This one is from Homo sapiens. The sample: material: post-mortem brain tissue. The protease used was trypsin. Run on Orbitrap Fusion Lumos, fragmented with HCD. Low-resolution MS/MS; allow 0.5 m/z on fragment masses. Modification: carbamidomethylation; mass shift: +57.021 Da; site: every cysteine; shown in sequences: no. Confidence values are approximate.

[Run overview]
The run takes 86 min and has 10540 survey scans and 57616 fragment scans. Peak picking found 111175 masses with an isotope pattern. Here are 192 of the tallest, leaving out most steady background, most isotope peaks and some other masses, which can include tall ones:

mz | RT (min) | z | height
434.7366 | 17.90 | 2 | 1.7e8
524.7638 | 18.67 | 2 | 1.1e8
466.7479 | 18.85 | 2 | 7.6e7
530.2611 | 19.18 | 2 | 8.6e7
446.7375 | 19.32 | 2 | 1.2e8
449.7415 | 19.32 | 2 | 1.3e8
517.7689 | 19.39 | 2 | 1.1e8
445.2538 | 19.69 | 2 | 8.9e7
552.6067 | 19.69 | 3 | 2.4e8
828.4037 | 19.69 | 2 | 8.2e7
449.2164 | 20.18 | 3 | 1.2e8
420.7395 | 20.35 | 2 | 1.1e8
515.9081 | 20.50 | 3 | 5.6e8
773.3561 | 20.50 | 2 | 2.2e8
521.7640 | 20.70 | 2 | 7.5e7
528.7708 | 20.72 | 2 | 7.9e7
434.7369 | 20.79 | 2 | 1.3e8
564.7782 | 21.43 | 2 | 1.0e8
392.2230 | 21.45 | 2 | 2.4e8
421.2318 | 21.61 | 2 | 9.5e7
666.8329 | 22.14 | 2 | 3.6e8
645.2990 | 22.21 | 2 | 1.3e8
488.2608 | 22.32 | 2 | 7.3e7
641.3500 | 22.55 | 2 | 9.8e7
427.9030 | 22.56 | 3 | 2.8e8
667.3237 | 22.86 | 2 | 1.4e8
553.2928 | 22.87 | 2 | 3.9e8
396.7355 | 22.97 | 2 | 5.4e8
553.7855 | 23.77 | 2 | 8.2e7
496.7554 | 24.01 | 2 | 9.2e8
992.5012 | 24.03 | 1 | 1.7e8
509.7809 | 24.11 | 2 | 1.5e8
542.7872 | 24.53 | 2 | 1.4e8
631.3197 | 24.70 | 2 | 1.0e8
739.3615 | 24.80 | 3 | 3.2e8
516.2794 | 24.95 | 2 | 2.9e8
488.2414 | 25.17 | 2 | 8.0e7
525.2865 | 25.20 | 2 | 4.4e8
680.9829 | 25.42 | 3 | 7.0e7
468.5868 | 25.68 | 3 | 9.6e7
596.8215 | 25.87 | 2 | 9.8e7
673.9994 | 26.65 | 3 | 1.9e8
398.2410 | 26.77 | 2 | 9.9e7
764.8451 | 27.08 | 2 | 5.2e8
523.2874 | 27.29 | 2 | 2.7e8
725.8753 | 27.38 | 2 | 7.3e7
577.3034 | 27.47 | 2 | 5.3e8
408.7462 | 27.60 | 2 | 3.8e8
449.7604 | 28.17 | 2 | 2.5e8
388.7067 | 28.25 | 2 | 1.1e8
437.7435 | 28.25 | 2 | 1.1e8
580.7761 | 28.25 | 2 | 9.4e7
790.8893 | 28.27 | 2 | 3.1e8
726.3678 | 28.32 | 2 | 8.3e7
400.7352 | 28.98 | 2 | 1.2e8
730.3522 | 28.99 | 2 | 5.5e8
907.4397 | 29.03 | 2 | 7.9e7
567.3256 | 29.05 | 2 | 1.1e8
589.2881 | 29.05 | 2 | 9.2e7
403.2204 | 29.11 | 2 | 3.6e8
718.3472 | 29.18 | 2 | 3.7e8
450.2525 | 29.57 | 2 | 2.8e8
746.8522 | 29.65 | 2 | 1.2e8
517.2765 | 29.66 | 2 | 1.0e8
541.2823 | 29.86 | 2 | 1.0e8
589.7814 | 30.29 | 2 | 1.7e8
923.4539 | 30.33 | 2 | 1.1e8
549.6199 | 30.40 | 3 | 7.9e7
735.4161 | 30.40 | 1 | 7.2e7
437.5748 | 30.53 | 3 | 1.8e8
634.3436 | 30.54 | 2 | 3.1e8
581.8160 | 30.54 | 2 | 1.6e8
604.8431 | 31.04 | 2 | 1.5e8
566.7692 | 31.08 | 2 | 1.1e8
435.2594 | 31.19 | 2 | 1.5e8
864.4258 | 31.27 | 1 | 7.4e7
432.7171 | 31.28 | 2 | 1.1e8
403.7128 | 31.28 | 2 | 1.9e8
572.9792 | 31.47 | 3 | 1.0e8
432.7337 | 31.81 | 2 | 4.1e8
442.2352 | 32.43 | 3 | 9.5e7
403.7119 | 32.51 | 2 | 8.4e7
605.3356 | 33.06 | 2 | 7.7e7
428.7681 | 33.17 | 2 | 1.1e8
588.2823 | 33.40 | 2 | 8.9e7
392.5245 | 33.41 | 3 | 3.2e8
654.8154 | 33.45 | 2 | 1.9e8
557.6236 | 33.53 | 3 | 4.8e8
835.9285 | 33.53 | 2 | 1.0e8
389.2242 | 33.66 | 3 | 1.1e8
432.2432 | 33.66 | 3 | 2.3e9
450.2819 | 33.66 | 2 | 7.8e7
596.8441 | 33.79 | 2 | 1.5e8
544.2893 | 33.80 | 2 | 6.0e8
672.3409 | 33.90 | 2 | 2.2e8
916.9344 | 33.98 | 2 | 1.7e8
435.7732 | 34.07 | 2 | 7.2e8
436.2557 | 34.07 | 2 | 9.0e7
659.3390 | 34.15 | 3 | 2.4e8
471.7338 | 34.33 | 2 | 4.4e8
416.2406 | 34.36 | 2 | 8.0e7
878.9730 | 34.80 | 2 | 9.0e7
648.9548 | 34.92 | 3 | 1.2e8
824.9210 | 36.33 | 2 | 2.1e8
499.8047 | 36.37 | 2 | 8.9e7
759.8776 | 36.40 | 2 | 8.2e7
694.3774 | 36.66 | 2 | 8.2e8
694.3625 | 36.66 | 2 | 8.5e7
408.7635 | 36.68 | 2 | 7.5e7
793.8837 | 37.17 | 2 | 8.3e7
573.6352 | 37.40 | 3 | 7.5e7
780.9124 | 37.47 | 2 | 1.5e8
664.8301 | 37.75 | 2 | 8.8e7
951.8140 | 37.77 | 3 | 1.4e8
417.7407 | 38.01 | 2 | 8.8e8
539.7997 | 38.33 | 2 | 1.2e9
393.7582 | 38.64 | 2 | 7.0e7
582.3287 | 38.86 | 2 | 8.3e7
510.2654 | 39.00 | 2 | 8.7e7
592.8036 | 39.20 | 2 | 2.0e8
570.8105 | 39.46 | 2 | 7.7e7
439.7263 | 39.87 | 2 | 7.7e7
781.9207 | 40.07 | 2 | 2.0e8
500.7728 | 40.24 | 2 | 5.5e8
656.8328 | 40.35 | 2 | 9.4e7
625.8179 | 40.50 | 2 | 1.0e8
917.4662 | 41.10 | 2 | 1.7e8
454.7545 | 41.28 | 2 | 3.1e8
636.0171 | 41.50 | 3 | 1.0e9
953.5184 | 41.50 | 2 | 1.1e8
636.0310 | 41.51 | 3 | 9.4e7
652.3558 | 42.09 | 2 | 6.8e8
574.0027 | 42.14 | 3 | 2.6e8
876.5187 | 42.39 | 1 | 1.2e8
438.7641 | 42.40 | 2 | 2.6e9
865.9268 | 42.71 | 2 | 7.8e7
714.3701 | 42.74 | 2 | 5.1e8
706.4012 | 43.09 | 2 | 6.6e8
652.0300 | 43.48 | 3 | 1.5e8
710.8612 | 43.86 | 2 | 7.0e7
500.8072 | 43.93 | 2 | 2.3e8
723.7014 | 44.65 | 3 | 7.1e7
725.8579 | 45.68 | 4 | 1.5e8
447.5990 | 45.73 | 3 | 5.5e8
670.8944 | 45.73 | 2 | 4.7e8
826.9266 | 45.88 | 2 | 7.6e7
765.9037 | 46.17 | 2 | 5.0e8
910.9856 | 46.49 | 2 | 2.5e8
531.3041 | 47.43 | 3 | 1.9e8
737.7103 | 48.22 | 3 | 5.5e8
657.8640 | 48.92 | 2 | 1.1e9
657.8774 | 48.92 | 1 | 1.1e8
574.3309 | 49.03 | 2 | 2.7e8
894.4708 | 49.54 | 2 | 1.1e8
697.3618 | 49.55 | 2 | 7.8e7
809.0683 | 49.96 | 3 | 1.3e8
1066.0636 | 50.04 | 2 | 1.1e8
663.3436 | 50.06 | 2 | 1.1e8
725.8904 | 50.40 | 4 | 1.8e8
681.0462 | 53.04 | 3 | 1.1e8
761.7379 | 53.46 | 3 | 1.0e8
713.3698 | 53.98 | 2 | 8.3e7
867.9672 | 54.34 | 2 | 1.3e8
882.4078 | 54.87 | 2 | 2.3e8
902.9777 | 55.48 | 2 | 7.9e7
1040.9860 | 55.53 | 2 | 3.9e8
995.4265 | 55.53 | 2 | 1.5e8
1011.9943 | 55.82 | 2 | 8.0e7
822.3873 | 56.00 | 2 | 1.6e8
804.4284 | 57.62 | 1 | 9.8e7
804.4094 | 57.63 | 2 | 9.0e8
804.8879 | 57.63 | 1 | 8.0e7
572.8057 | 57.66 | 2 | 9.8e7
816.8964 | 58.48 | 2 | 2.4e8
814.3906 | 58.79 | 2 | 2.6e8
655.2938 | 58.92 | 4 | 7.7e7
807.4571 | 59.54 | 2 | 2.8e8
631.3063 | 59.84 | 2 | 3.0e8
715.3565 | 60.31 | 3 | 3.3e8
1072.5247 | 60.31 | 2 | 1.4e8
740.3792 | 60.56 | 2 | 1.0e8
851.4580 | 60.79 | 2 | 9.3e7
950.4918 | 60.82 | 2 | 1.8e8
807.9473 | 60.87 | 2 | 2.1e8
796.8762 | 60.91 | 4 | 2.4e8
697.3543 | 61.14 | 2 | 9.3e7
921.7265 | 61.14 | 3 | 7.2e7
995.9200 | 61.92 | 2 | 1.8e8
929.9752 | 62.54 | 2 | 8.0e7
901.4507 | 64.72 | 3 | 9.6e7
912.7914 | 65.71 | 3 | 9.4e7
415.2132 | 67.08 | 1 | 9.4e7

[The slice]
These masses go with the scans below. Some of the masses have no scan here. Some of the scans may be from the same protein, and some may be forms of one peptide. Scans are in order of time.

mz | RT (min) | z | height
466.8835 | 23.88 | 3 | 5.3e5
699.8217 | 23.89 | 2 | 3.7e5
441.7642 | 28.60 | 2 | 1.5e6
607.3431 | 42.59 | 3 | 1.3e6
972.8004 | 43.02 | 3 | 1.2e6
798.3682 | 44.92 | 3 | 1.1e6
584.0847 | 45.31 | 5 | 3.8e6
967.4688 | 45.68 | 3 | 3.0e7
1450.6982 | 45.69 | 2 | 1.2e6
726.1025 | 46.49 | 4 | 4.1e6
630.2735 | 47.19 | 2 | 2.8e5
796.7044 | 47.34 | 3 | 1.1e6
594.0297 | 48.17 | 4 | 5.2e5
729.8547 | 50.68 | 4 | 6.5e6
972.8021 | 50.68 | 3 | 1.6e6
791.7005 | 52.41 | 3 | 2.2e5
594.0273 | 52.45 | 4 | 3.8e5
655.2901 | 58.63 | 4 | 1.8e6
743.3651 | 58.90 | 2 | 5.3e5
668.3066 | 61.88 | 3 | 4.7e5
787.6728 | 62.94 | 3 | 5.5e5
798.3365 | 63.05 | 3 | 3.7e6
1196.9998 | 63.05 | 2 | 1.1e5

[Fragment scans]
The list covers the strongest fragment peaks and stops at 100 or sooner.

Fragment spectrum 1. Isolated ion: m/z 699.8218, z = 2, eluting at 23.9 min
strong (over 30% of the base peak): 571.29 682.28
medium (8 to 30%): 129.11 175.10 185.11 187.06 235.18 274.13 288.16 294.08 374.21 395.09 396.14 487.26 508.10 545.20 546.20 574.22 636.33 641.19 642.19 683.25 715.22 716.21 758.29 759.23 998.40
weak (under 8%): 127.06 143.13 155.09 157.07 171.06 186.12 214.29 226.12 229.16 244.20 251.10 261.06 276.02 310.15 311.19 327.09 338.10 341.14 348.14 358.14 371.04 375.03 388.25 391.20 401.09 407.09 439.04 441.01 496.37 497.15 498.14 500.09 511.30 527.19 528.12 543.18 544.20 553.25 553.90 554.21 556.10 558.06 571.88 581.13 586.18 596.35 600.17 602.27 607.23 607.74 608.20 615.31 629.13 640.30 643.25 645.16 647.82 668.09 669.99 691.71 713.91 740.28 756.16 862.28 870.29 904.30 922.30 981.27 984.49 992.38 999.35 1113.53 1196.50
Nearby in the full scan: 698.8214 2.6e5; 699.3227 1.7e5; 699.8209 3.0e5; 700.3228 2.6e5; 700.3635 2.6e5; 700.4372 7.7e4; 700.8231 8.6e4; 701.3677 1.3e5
Peptide matches:
#1 LATDKNDPHLCD [confident, 99%]
Protein: Ferritin heavy chain (FTH1, P02794)
Peak assignments: 294.08 y2 | 407.09 y3 | 544.20 y4 | 641.19 y5 | 870.29 y7 | 998.40 y8 | 1113.53 y9 | 185.11 b2 | 401.09 b4 | 758.29 b7 | 992.38 b9 | 276.02 y2-H2O | 1196.50 y10-H2O | 511.30 b5-H2O | 740.28 b7-H2O | 157.07 a2 | 615.31 a6 | 759.23 b7 isotope | 999.35 y8 isotope

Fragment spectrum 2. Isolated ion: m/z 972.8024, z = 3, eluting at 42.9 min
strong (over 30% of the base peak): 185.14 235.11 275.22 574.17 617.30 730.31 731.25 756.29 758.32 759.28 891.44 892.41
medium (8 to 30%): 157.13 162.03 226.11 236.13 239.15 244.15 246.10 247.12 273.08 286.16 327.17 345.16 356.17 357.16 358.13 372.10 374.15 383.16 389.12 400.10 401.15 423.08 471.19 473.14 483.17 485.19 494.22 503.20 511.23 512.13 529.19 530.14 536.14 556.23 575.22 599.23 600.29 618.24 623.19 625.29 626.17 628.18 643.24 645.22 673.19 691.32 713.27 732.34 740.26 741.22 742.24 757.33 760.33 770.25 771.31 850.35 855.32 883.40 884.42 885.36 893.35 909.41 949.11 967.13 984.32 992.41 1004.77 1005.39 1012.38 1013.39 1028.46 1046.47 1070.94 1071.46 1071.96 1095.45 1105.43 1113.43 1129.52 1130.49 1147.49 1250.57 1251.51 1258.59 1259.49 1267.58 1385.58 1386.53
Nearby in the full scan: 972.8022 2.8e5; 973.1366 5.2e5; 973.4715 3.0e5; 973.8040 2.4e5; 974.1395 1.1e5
Compared with scan 1, the neutral mass is about 1517.76 Da heavier. Recurring here: scan 1's b2, b7 and b9.
Peptide matches:
#1 LATDKNDPHLCDFIETH[Oxidation]YLNEQVK [leaning, 70%]
Protein: Ferritin heavy chain (FTH1, P02794), if the peptide is right
Peak assignments: 246.10 y2 | 374.15 y3 | 503.20 y4 | 617.30 y5 | 730.31 y6 | 1046.47 y8 | 1147.49 y9 | 574.17 y9++ | 185.14 b2 | 286.16 b3 | 529.19 b5 | 643.24 b6 | 758.32 b7 | 855.32 b8 | 992.41 b9 | 1105.43 b10 | 1012.38 b17++ | 891.44 b22+++ | 1385.58 b23++ | 356.17 y3-H2O | 357.16 y3-NH3 | 485.19 y4-H2O | 599.23 y5-H2O | 1028.46 y8-H2O | 1129.52 y9-H2O | 1259.49 y10-NH3 | 383.16 b4-H2O | 511.23 b5-H2O | 625.29 b6-H2O | 740.26 b7-H2O | 157.13 a2 | 1258.59 y20++ or y10-H2O | 618.24 y5 isotope | 731.25 y6 isotope | 759.28 b7 isotope

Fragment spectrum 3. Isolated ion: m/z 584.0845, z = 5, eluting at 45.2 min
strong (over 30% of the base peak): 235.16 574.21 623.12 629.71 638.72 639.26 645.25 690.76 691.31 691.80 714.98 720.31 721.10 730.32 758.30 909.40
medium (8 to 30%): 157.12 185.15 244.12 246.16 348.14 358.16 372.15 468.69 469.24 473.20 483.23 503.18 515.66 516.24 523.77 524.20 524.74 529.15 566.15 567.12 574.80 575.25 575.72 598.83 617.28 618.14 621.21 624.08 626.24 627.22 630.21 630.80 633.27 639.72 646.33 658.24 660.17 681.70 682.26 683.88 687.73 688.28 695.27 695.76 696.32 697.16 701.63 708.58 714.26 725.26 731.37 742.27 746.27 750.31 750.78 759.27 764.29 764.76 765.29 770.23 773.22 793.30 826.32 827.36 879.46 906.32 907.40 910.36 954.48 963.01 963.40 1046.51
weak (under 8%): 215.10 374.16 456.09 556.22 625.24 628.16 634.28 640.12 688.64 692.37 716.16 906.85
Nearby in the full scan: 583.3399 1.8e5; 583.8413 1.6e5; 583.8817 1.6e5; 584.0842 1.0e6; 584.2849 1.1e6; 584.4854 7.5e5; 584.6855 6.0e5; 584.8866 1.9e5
Peptide matches:
#1 LATDKNDPHLCDFIETH[Oxidation]YLNEQVK [tentative, 55%]
Protein: Ferritin heavy chain (FTH1, P02794), if the peptide is right
Peak assignments: 246.16 y2 | 374.16 y3 | 503.18 y4 | 617.28 y5 | 730.32 y6 | 1046.51 y8 | 574.21 y9++ | 638.72 y10++ | 826.32 y13++ | 906.32 y14++ | 963.01 y15++ | 720.31 y17+++ | 185.15 b2 | 529.15 b5 | 758.30 b7 | 633.27 b11++ | 691.31 b12++ | 764.29 b13++ | 626.24 b6-NH3 | 157.12 a2 | 618.14 y5 isotope | 731.37 y6 isotope | 759.27 b7 isotope

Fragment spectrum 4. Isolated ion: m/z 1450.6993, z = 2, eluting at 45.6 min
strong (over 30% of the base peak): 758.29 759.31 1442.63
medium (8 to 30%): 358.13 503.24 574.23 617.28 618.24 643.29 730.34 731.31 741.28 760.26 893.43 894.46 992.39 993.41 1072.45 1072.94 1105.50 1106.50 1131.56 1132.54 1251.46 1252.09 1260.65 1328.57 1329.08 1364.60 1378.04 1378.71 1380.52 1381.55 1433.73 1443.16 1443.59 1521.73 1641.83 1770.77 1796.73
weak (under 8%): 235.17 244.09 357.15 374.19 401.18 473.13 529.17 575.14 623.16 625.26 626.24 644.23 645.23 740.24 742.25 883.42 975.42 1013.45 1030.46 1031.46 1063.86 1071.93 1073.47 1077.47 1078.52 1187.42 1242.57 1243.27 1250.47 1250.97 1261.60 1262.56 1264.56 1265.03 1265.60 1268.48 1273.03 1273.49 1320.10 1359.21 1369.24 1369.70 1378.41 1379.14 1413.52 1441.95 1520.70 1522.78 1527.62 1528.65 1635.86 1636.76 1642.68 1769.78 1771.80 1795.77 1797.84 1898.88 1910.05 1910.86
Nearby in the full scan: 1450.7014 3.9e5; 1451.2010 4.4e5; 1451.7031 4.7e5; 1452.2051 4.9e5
Relative to scan 1, the neutral mass is about 1501.75 Da heavier. Recurring here: that scan's b4, b7 and b9. Moved by the same mass: that scan's y2 to 1795.77 (y14 here).
Peptide matches:
#1 LATDKNDPHLCDFIETHYLNEQVK [confident, 99%]
Protein: Ferritin heavy chain (FTH1, P02794)
Peak assignments: 374.19 y3 | 503.24 y4 | 617.28 y5 | 730.34 y6 | 893.43 y7 | 1030.46 y8 | 1131.56 y9 | 1260.65 y10 | 1520.70 y12 | 1635.86 y13 | 1795.77 y14 | 1072.45 y17++ | 401.18 b4 | 529.17 b5 | 643.29 b6 | 758.29 b7 | 992.39 b9 | 1105.50 b10 | 1265.60 b11 | 1380.52 b12 | 1527.62 b13 | 1769.78 b15 | 357.15 y3-NH3 | 1013.45 y8-NH3 | 1242.57 y10-H2O | 625.26 b6-H2O | 740.24 b7-H2O | 741.28 b7-NH3 | 975.42 b9-NH3 | 1442.63 prec-NH3++ | 644.23 b6 isotope | 742.25 b7-NH3 isotope | 759.31 b7 isotope | 1106.50 b10 isotope | 1261.60 y10 isotope | 1796.73 y14 isotope

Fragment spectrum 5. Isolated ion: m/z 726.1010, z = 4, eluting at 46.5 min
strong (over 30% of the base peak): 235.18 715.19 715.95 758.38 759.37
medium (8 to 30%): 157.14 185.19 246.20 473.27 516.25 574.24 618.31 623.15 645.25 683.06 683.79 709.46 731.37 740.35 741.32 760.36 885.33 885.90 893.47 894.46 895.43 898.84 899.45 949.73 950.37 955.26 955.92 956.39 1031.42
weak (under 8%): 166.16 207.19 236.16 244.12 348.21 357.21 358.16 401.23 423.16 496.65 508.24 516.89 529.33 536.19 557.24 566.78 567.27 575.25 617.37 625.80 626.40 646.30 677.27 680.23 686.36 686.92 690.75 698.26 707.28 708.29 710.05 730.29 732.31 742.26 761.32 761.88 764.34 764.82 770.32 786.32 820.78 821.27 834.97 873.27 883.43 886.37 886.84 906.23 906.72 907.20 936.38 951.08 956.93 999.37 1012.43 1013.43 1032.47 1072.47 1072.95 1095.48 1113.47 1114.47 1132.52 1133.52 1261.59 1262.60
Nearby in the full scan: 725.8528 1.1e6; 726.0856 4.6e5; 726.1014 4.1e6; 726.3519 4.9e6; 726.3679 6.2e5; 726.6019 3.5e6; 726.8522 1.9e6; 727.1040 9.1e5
Peptide matches:
#1 LATDKNDPHLCDFIETHYLNEQ[Deamidated]VK [tentative, 50%]
#2 LATDKNDPHLCDFIETHYLN[Deamidated]EQVK [tentative, 50%]
The site of the modification is ambiguous.
Protein: Ferritin heavy chain (FTH1, P02794)
Peak assignments for the first candidate: 246.20 y2 | 618.31 y5 | 731.37 y6 | 894.46 y7 | 1031.42 y8 | 516.25 y8++ | 1132.52 y9 | 1261.59 y10 | 898.84 y14++ | 955.92 y15++ | 683.06 y16+++ | 1072.47 y17++ | 185.19 b2 | 401.23 b4 | 529.33 b5 | 758.38 b7 | 764.34 b13++ | 885.33 b15++ | 358.16 y3-NH3 | 740.35 b7-H2O | 741.32 b7-NH3 | 157.14 a2 | 732.31 y6 isotope | 742.26 b7-NH3 isotope | 759.37 b7 isotope | 895.43 y7 isotope | 1032.47 y8 isotope | 1262.60 y10 isotope

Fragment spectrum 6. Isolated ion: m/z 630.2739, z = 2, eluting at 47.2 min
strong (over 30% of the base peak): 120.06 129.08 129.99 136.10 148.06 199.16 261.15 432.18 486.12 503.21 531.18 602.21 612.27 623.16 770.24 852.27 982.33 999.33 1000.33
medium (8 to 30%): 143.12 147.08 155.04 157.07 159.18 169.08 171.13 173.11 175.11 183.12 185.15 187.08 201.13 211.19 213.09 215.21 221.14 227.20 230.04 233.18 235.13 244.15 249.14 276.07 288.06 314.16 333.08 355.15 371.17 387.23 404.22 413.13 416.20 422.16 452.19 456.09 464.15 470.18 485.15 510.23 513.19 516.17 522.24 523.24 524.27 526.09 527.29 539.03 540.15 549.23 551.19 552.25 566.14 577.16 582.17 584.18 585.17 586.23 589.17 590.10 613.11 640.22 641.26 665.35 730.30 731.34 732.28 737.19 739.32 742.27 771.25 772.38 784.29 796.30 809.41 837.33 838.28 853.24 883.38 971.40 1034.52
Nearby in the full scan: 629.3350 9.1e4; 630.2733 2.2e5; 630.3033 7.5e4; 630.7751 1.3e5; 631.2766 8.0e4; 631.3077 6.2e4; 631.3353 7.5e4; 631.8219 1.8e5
Peptide matches:
#1 NDPHLCDFIE [confident, 99%]
Protein: Ferritin heavy chain (FTH1, P02794)
Peak assignments: 148.06 y1 | 261.15 y2 | 523.24 y4 | 796.30 y6 | 230.04 b2 | 464.15 b4 | 852.27 b7 | 999.33 b8 | 213.09 b2-NH3 | 982.33 b8-NH3 | 120.06 immonium F | 853.24 b7 isotope | 1000.33 b8 isotope

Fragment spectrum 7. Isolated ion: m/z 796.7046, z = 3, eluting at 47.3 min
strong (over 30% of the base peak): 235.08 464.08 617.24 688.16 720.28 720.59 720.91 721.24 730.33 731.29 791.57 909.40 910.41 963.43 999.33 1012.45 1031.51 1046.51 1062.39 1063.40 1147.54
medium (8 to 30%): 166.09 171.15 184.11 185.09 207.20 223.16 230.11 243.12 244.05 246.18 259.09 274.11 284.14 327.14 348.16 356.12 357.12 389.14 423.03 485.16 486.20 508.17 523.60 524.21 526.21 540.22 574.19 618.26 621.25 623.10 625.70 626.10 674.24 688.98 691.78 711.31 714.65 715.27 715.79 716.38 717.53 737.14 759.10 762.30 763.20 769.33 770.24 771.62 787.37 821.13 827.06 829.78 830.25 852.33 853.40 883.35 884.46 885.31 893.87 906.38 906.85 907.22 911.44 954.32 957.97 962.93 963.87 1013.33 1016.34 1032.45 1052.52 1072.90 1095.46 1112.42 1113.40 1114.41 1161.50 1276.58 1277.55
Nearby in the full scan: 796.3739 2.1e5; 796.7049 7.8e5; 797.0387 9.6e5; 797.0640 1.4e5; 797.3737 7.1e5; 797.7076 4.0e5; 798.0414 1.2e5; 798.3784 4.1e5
Compared with scan 6, the neutral mass is about 1128.56 Da heavier. Recurring here: scan 6's b2, b4, b7 and b8. Moved by the same mass: scan 6's y1 to 1276.58 (y10 here).
Peptide matches:
#1 NDPHLCDFIETH[Oxidation]YLNEQVK [leaning, 65%]
Protein: Ferritin heavy chain (FTH1, P02794), if the peptide is right
Peak assignments: 246.18 y2 | 617.24 y5 | 730.33 y6 | 1046.51 y8 | 1147.54 y9 | 574.19 y9++ | 1276.58 y10 | 769.33 y12++ | 906.38 y14++ | 963.43 y15++ | 1031.51 y16++ | 688.16 y16+++ | 720.59 y17+++ | 230.11 b2 | 327.14 b3 | 464.08 b4 | 737.14 b6 | 852.33 b7 | 999.33 b8 | 1112.42 b9 | 621.25 b10++ | 829.78 b13++ | 356.12 y3-H2O | 485.16 y4-H2O | 486.20 y4-NH3 | 618.26 y5 isotope | 731.29 y6 isotope | 853.40 b7 isotope | 1277.55 y10 isotope

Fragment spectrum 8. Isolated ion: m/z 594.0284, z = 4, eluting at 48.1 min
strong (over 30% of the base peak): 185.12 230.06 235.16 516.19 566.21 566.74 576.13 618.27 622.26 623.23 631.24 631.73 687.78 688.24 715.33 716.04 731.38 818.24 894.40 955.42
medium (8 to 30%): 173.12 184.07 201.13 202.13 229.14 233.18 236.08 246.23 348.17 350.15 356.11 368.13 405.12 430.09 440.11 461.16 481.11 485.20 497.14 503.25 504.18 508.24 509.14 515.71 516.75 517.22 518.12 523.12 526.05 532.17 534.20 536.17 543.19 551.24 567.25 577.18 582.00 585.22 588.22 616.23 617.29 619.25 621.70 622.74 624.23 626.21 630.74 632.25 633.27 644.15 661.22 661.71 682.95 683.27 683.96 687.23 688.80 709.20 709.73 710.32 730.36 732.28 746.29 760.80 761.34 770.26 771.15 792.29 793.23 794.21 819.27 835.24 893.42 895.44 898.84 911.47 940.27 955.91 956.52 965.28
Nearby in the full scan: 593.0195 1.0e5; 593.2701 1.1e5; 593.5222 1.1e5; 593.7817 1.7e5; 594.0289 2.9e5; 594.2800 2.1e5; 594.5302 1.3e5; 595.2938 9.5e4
Peptide matches:
#1 NDPHLCDFIETHYLN[Deamidated]EQVK [fairly confident, 85%]
#2 NDPHLCDFIETHYLNEQ[Deamidated]VK [doubtful, 10%]
The site of the modification is ambiguous.
Protein: Ferritin heavy chain (FTH1, P02794)
Peak assignments for the first candidate: 246.23 y2 | 503.25 y4 | 618.27 y5 | 731.38 y6 | 894.40 y7 | 516.19 y8++ | 566.74 y9++ | 631.24 y10++ | 687.78 y11++ | 761.34 y12++ | 898.84 y14++ | 955.42 y15++ | 715.33 y17+++ | 230.06 b2 | 229.14 y2-NH3 | 485.20 y4-H2O | 835.24 b7-NH3 | 619.25 y5 isotope | 732.28 y6 isotope | 895.44 y7 isotope

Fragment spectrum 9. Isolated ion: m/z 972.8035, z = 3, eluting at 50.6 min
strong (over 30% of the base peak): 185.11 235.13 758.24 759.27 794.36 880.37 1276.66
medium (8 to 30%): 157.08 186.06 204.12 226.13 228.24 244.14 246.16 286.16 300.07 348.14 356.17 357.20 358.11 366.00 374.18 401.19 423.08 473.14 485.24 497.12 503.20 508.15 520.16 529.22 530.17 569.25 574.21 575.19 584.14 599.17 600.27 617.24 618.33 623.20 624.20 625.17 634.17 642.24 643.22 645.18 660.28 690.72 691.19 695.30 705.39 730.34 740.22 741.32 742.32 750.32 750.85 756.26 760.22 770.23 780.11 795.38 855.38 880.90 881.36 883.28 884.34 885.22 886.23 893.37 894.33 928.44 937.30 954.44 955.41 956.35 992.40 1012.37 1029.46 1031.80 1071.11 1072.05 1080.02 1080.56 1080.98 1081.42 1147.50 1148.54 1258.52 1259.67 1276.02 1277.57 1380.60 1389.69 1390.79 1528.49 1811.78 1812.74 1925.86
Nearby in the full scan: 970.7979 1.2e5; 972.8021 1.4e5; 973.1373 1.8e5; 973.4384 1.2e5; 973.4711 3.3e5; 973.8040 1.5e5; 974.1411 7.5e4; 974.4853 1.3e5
Against scan 4, the neutral mass is about 16.00 Da heavier. The peaks in common include that scan's b7, b9, b12, y3, y4, y5, y6 and y7. Moved by the same mass, divided by the ion's charge: that scan's y9 to 1147.50, y10 to 1276.66, y14 to 1811.78, y17++ to 1080.02.
Peptide matches:
#1 LATDKNDPHLCDFIETH[Oxidation]YLNEQVK [leaning, 75%]
Protein: Ferritin heavy chain (FTH1, P02794), if the peptide is right
Peak assignments: 246.16 y2 | 374.18 y3 | 503.20 y4 | 617.24 y5 | 730.34 y6 | 893.37 y7 | 1147.50 y9 | 574.21 y9++ | 1276.66 y10 | 1389.69 y11 | 695.30 y11++ | 1811.78 y14 | 1080.02 y17++ | 185.11 b2 | 286.16 b3 | 401.19 b4 | 529.22 b5 | 758.24 b7 | 855.38 b8 | 992.40 b9 | 1380.60 b12 | 691.19 b12++ | 1012.37 b17++ | 356.17 y3-H2O | 485.24 y4-H2O | 1029.46 y8-NH3 | 1071.11 y17-H2O++ | 741.32 b7-NH3 | 157.08 a2 | 1258.52 y20++ or y10-H2O | 759.27 b7 isotope | 894.33 y7 isotope | 1148.54 y9 isotope | 1277.57 y10 isotope | 1390.79 y11 isotope | 1812.74 y14 isotope

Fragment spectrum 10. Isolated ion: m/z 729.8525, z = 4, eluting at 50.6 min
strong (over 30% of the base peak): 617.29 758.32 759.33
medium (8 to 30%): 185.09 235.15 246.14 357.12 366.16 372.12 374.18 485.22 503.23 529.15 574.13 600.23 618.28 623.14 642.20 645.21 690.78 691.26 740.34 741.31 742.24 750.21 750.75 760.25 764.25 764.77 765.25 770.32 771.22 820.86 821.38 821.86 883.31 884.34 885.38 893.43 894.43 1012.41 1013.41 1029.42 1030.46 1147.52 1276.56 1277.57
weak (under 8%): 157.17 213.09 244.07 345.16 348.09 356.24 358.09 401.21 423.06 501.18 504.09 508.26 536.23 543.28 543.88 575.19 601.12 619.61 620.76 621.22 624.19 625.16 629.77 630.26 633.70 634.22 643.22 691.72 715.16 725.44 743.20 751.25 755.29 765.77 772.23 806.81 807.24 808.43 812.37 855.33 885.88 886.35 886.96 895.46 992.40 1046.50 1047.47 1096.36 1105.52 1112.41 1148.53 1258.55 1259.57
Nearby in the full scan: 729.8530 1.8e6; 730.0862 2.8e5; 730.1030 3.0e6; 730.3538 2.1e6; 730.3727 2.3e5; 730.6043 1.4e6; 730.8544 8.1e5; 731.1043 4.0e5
Compared with scan 4, the neutral mass is about 16.00 Da heavier. Recurring here: that scan's b5, b7, b9, b10, y3, y4, y5 and y7. Moved by the same mass: scan 4's y8 to 1046.50, y9 to 1147.52, y10 to 1276.56.
Peptide matches:
#1 LATDKNDPHLCDFIETH[Oxidation]YLNEQVK [leaning, 75%]
Protein: Ferritin heavy chain (FTH1, P02794), if the peptide is right
Peak assignments: 246.14 y2 | 374.18 y3 | 503.23 y4 | 617.29 y5 | 893.43 y7 | 1046.50 y8 | 1147.52 y9 | 1276.56 y10 | 185.09 b2 | 401.21 b4 | 529.15 b5 | 758.32 b7 | 855.33 b8 | 992.40 b9 | 1105.52 b10 | 691.26 b12++ | 764.25 b13++ | 820.86 b14++ | 885.38 b15++ | 1012.41 b17++ | 356.24 y3-H2O | 485.22 y4-H2O | 600.23 y5-NH3 | 1029.42 y8-NH3 | 1259.57 y10-NH3 | 740.34 b7-H2O | 741.31 b7-NH3 | 157.17 a2 | 504.09 y4 isotope | 618.28 y5 isotope | 759.33 b7 isotope | 894.43 y7 isotope | 1030.46 y8-NH3 isotope | 1148.53 y9 isotope | 1277.57 y10 isotope

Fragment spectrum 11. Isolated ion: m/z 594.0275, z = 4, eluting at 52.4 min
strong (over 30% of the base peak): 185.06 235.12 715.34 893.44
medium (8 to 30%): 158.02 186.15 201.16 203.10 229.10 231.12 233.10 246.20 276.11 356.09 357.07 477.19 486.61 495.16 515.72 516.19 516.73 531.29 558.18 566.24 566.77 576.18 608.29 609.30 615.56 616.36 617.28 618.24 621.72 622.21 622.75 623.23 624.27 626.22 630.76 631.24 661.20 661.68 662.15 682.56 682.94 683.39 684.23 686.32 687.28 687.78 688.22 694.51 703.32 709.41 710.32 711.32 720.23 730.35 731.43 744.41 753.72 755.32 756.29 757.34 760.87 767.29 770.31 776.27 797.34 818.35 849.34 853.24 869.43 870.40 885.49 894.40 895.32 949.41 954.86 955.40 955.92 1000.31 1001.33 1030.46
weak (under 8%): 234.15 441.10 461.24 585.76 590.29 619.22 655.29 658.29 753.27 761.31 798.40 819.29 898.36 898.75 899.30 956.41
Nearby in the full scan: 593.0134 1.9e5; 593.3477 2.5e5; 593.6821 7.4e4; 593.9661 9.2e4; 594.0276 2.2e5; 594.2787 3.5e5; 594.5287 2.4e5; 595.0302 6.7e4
The same precursor as scan 8, but 4 min later. A modification may sit on another residue here, which would move the fragments between the two sites. The peaks in common include scan 8's y2, y9++, y10++, y11++, y12++, y14++ and y17+++.
Peptide matches:
#1 N[Deamidated]DPHLCDFIETHYLNEQVK [confident, 98%]
Protein: Ferritin heavy chain (FTH1, P02794)
Peak assignments: 246.20 y2 | 730.35 y6 | 893.44 y7 | 1030.46 y8 | 566.24 y9++ | 630.76 y10++ | 687.28 y11++ | 760.87 y12++ | 818.35 y13++ | 898.36 y14++ | 954.86 y15++ | 715.34 y17+++ | 231.12 b2 | 233.10 b4++ | 853.24 b7 | 720.23 b6-H2O | 203.10 a2 | 1000.31 b8 or b16++ | 894.40 y7 isotope

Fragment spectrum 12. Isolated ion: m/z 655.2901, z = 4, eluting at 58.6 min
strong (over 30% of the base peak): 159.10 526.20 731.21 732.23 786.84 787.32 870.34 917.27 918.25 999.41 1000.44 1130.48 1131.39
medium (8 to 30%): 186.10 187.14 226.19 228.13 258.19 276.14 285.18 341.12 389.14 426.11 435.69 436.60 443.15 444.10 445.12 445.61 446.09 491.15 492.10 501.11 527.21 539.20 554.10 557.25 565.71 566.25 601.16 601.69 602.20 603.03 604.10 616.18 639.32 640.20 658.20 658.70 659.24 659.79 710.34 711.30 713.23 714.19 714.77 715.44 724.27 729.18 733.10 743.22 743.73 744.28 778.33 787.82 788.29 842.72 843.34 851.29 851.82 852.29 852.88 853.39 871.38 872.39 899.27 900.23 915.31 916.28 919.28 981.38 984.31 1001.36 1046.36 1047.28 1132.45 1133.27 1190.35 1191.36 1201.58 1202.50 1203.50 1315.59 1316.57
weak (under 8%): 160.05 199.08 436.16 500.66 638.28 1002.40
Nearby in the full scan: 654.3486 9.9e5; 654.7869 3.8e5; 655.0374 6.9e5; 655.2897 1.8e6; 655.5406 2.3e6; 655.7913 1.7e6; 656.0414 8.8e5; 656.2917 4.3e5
Peptide matches:
#1 KPDCDDWESGLNAMECALHLEK [confident, 99%]
Protein: Ferritin heavy chain (FTH1, P02794)
Peak assignments: 276.14 y2 | 389.14 y3 | 526.20 y4 | 639.32 y5 | 710.34 y6 | 870.34 y7 | 435.69 y7++ | 999.41 y8 | 500.66 y8++ | 1130.48 y9 | 565.71 y9++ | 1201.58 y10 | 1315.59 y11 | 658.20 y11++ | 714.77 y12++ | 743.22 y13++ | 787.32 y14++ | 851.82 y15++ | 226.19 b2 | 341.12 b3 | 501.11 b4 | 616.18 b5 | 731.21 b6 | 917.27 b7 | 1046.36 b8 | 1190.35 b10 | 853.39 y7-NH3 | 713.23 b6-H2O | 714.19 b6-NH3 | 899.27 b7-H2O | 981.38 y8-H2O or b17-H2O++ | 159.10 immonium W | 527.21 y4 isotope | 640.20 y5 isotope | 711.30 y6 isotope | 732.23 b6 isotope | 871.38 y7 isotope | 918.25 b7 isotope | 1000.44 y8 isotope | 1047.28 b8 isotope | 1131.39 y9 isotope | 1191.36 b10 isotope | 1202.50 y10 isotope | 1316.57 y11 isotope

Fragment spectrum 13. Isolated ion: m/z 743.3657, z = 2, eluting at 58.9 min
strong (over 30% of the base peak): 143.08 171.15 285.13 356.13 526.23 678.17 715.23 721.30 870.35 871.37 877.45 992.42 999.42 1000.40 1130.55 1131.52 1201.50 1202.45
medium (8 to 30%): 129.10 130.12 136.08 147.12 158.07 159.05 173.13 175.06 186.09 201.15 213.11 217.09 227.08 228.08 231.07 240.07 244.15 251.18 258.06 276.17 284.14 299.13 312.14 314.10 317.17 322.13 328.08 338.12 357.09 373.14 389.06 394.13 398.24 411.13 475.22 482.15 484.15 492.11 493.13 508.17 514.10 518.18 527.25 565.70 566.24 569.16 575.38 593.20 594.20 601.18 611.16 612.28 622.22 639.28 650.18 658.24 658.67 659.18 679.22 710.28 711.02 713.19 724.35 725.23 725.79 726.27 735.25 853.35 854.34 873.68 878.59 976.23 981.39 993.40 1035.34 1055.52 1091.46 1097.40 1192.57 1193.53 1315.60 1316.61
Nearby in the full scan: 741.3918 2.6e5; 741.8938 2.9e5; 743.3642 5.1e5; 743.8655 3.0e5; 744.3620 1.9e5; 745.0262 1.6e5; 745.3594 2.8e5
Compared with scan 12, the neutral mass is about 1132.41 Da lighter. Recurring here: scan 12's y7, y8, y9, y9++, y10, y11, y11++ and y12++.
Peptide matches:
#1 GLNAMECALHLEK [confident, 99%]
Protein: Ferritin heavy chain (FTH1, P02794)
Peak assignments: 147.12 y1 | 276.17 y2 | 389.06 y3 | 526.23 y4 | 639.28 y5 | 710.28 y6 | 870.35 y7 | 999.42 y8 | 1130.55 y9 | 565.70 y9++ | 1201.50 y10 | 601.18 y10++ | 1315.60 y11 | 658.24 y11++ | 715.23 y12++ | 171.15 b2 | 285.13 b3 | 356.13 b4 | 1097.40 b10 | 258.06 y2-H2O | 853.35 y7-NH3 | 981.39 y8-H2O | 338.12 b4-H2O | 1192.57 b11-H2O | 143.08 a2 | 328.08 a4 | 527.25 y4 isotope | 871.37 y7 isotope | 1000.40 y8 isotope | 1131.52 y9 isotope | 1202.45 y10 isotope

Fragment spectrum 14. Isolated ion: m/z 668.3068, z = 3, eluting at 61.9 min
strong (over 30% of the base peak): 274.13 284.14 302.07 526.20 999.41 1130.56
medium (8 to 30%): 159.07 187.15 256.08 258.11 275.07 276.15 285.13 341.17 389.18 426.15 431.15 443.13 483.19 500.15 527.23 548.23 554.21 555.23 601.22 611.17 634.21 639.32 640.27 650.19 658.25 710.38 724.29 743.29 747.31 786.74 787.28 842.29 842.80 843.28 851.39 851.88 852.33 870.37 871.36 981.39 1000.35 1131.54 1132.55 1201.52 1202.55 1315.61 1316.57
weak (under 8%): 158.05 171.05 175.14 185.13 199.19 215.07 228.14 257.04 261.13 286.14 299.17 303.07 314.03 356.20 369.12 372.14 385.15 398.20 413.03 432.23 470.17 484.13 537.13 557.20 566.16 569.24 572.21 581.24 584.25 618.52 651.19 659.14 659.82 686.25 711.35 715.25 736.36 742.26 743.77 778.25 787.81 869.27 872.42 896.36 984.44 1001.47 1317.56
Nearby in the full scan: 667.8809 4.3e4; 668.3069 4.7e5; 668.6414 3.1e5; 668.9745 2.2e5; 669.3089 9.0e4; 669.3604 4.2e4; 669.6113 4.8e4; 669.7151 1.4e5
Against scan 13, this peptide measures about 517.18 Da heavier. The peaks in common include that scan's y6, y7, y8, y9, y10, y10++, y11 and y11++.
Peptide matches:
#1 DWESGLNAMECALHLEK [confident, 99%]
Protein: Ferritin heavy chain (FTH1, P02794)
Peak assignments: 276.15 y2 | 389.18 y3 | 526.20 y4 | 639.32 y5 | 710.38 y6 | 870.37 y7 | 999.41 y8 | 1130.56 y9 | 1201.52 y10 | 601.22 y10++ | 1315.61 y11 | 658.25 y11++ | 743.29 y13++ | 787.28 y14++ | 851.39 y15++ | 302.07 b2 | 431.15 b3 | 258.11 y2-H2O | 981.39 y8-H2O | 284.14 b2-H2O | 413.03 b3-H2O | 274.13 a2 | 500.15 y8++ or b4-H2O | 159.07 immonium W | 527.23 y4 isotope | 711.35 y6 isotope | 1000.35 y8 isotope | 1131.54 y9 isotope | 1202.55 y10 isotope | 1316.57 y11 isotope

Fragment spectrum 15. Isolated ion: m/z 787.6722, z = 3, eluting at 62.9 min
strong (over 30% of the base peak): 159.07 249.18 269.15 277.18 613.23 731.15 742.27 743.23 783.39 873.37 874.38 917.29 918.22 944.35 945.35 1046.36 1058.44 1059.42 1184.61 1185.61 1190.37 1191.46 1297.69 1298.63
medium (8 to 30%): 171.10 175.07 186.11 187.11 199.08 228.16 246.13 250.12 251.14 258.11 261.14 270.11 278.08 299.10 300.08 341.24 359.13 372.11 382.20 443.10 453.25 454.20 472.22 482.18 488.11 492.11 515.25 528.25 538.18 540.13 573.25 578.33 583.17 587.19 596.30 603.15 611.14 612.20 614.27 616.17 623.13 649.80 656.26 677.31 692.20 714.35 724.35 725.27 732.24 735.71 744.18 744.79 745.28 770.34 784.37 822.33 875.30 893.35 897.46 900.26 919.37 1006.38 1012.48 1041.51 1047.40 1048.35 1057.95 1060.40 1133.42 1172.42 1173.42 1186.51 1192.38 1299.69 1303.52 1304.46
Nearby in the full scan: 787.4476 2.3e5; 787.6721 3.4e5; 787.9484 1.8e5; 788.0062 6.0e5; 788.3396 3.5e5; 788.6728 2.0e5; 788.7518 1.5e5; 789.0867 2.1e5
Against scan 12, the neutral mass is about 257.14 Da lighter. The peaks in common include that scan's b5, b6, b7, b8 and b10. Moved by the same mass: scan 12's y4 to 269.15 (y2 here), y5 to 382.20 (y3 here), y6 to 453.25 (y4 here), y7 to 613.23 (y5 here), y8 to 742.27 (y6 here).
Peptide matches:
#1 KPDCDDWESGLNAMECALHL [confident, 99%]
Protein: Ferritin heavy chain (FTH1, P02794)
Peak assignments: 269.15 y2 | 382.20 y3 | 453.25 y4 | 613.23 y5 | 742.27 y6 | 873.37 y7 | 944.35 y8 | 1058.44 y9 | 171.10 b3++ | 616.17 b5 | 731.15 b6 | 917.29 b7 | 1046.36 b8 | 1133.42 b9 | 1190.37 b10 | 1303.52 b11 | 745.28 b13++ | 900.26 b7-NH3 | 1172.42 b10-H2O | 251.14 y2-H2O or b4++ | 159.07 immonium W | 732.24 b6 isotope | 743.23 y6 isotope | 874.38 y7 isotope | 945.35 y8 isotope | 1047.40 b8 isotope | 1059.42 y9 isotope | 1173.42 b10-H2O isotope | 1191.46 b10 isotope | 1304.46 b11 isotope

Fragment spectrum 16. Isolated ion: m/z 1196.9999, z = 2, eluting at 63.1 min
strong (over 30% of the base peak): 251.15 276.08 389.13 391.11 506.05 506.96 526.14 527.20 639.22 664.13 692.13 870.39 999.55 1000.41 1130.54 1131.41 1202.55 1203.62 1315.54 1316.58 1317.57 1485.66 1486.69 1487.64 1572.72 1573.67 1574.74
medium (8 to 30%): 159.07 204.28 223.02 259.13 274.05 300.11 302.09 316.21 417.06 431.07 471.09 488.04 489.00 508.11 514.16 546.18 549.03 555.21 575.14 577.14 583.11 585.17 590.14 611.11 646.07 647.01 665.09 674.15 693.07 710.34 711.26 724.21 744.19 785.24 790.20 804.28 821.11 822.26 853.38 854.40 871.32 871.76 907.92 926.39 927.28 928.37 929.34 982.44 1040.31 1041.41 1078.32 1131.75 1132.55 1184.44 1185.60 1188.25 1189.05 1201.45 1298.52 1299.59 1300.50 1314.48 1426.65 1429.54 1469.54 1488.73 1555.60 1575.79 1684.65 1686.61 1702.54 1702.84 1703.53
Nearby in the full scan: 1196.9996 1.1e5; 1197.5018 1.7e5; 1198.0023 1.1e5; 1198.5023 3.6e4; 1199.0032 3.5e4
Relative to scan 12, this peptide measures about 225.15 Da lighter. The peaks in common include that scan's y4, y5, y6, y7, y8, y9, y10 and y11. Shifted by that mass: scan 12's b5 to 391.11 (b3 here), b6 to 506.05 (b4 here), b7 to 692.13 (b5 here), b8 to 821.11 (b6 here).
Peptide matches:
#1 DCDDWESGLNAMECALHLEK [confident, 99%]
Protein: Ferritin heavy chain (FTH1, P02794)
Peak assignments: 276.08 y2 | 389.13 y3 | 526.14 y4 | 639.22 y5 | 710.34 y6 | 870.39 y7 | 999.55 y8 | 1130.54 y9 | 1201.45 y10 | 1315.54 y11 | 1485.66 y13 | 1572.72 y14 | 391.11 b3 | 506.05 b4 | 692.13 b5 | 821.11 b6 | 1078.32 b9 | 853.38 y7-NH3 | 982.44 y8-NH3 | 1184.44 y10-NH3 | 1298.52 y11-NH3 | 488.04 b4-H2O | 674.15 b5-H2O | 664.13 a5 | 159.07 immonium W | 506.96 b4 isotope | 693.07 b5 isotope | 711.26 y6 isotope | 871.32 y7 isotope

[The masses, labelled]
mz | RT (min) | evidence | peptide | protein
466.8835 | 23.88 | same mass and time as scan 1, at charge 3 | LATDKNDPHLCD | FTH1
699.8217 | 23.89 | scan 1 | LATDKNDPHLCD | FTH1
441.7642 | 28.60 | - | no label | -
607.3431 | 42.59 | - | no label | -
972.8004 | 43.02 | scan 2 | LATDKNDPHLCDFIETH[Oxidation]YLNEQVK (uncertain) | FTH1, if the peptide is right
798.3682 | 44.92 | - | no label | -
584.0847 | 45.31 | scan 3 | LATDKNDPHLCDFIETH[Oxidation]YLNEQVK (uncertain) | FTH1, if the peptide is right
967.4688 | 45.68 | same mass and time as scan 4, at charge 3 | LATDKNDPHLCDFIETHYLNEQVK | FTH1
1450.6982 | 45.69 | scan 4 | LATDKNDPHLCDFIETHYLNEQVK | FTH1
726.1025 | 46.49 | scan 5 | LATDKNDPHLCDFIETHYLNEQ[Deamidated]VK (site uncertain) | FTH1
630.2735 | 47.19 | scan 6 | NDPHLCDFIE | FTH1
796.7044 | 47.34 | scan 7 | NDPHLCDFIETH[Oxidation]YLNEQVK (uncertain) | FTH1, if the peptide is right
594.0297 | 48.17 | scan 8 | NDPHLCDFIETHYLN[Deamidated]EQVK (site uncertain) | FTH1
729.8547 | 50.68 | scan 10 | LATDKNDPHLCDFIETH[Oxidation]YLNEQVK (uncertain) | FTH1, if the peptide is right
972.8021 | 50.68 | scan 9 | LATDKNDPHLCDFIETH[Oxidation]YLNEQVK (uncertain) | FTH1, if the peptide is right
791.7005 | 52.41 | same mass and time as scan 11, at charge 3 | N[Deamidated]DPHLCDFIETHYLNEQVK | FTH1
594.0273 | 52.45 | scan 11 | N[Deamidated]DPHLCDFIETHYLNEQVK | FTH1
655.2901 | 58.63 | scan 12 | KPDCDDWESGLNAMECALHLEK | FTH1
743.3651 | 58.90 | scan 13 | GLNAMECALHLEK | FTH1
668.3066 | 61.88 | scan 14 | DWESGLNAMECALHLEK | FTH1
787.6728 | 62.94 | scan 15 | KPDCDDWESGLNAMECALHL | FTH1
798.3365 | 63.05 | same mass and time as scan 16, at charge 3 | DCDDWESGLNAMECALHLEK | FTH1
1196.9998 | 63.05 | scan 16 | DCDDWESGLNAMECALHLEK | FTH1

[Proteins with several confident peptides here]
- Scans 1, 4, 5, 6, 8, 11, 12, 13, 14, 15 and 16: 9 peptides of Ferritin heavy chain (FTH1, P02794). These scans cover residues 88-109 and 121-144 of its 183 residues. Scans 2, 3, 7, 9 and 10 may belong here too.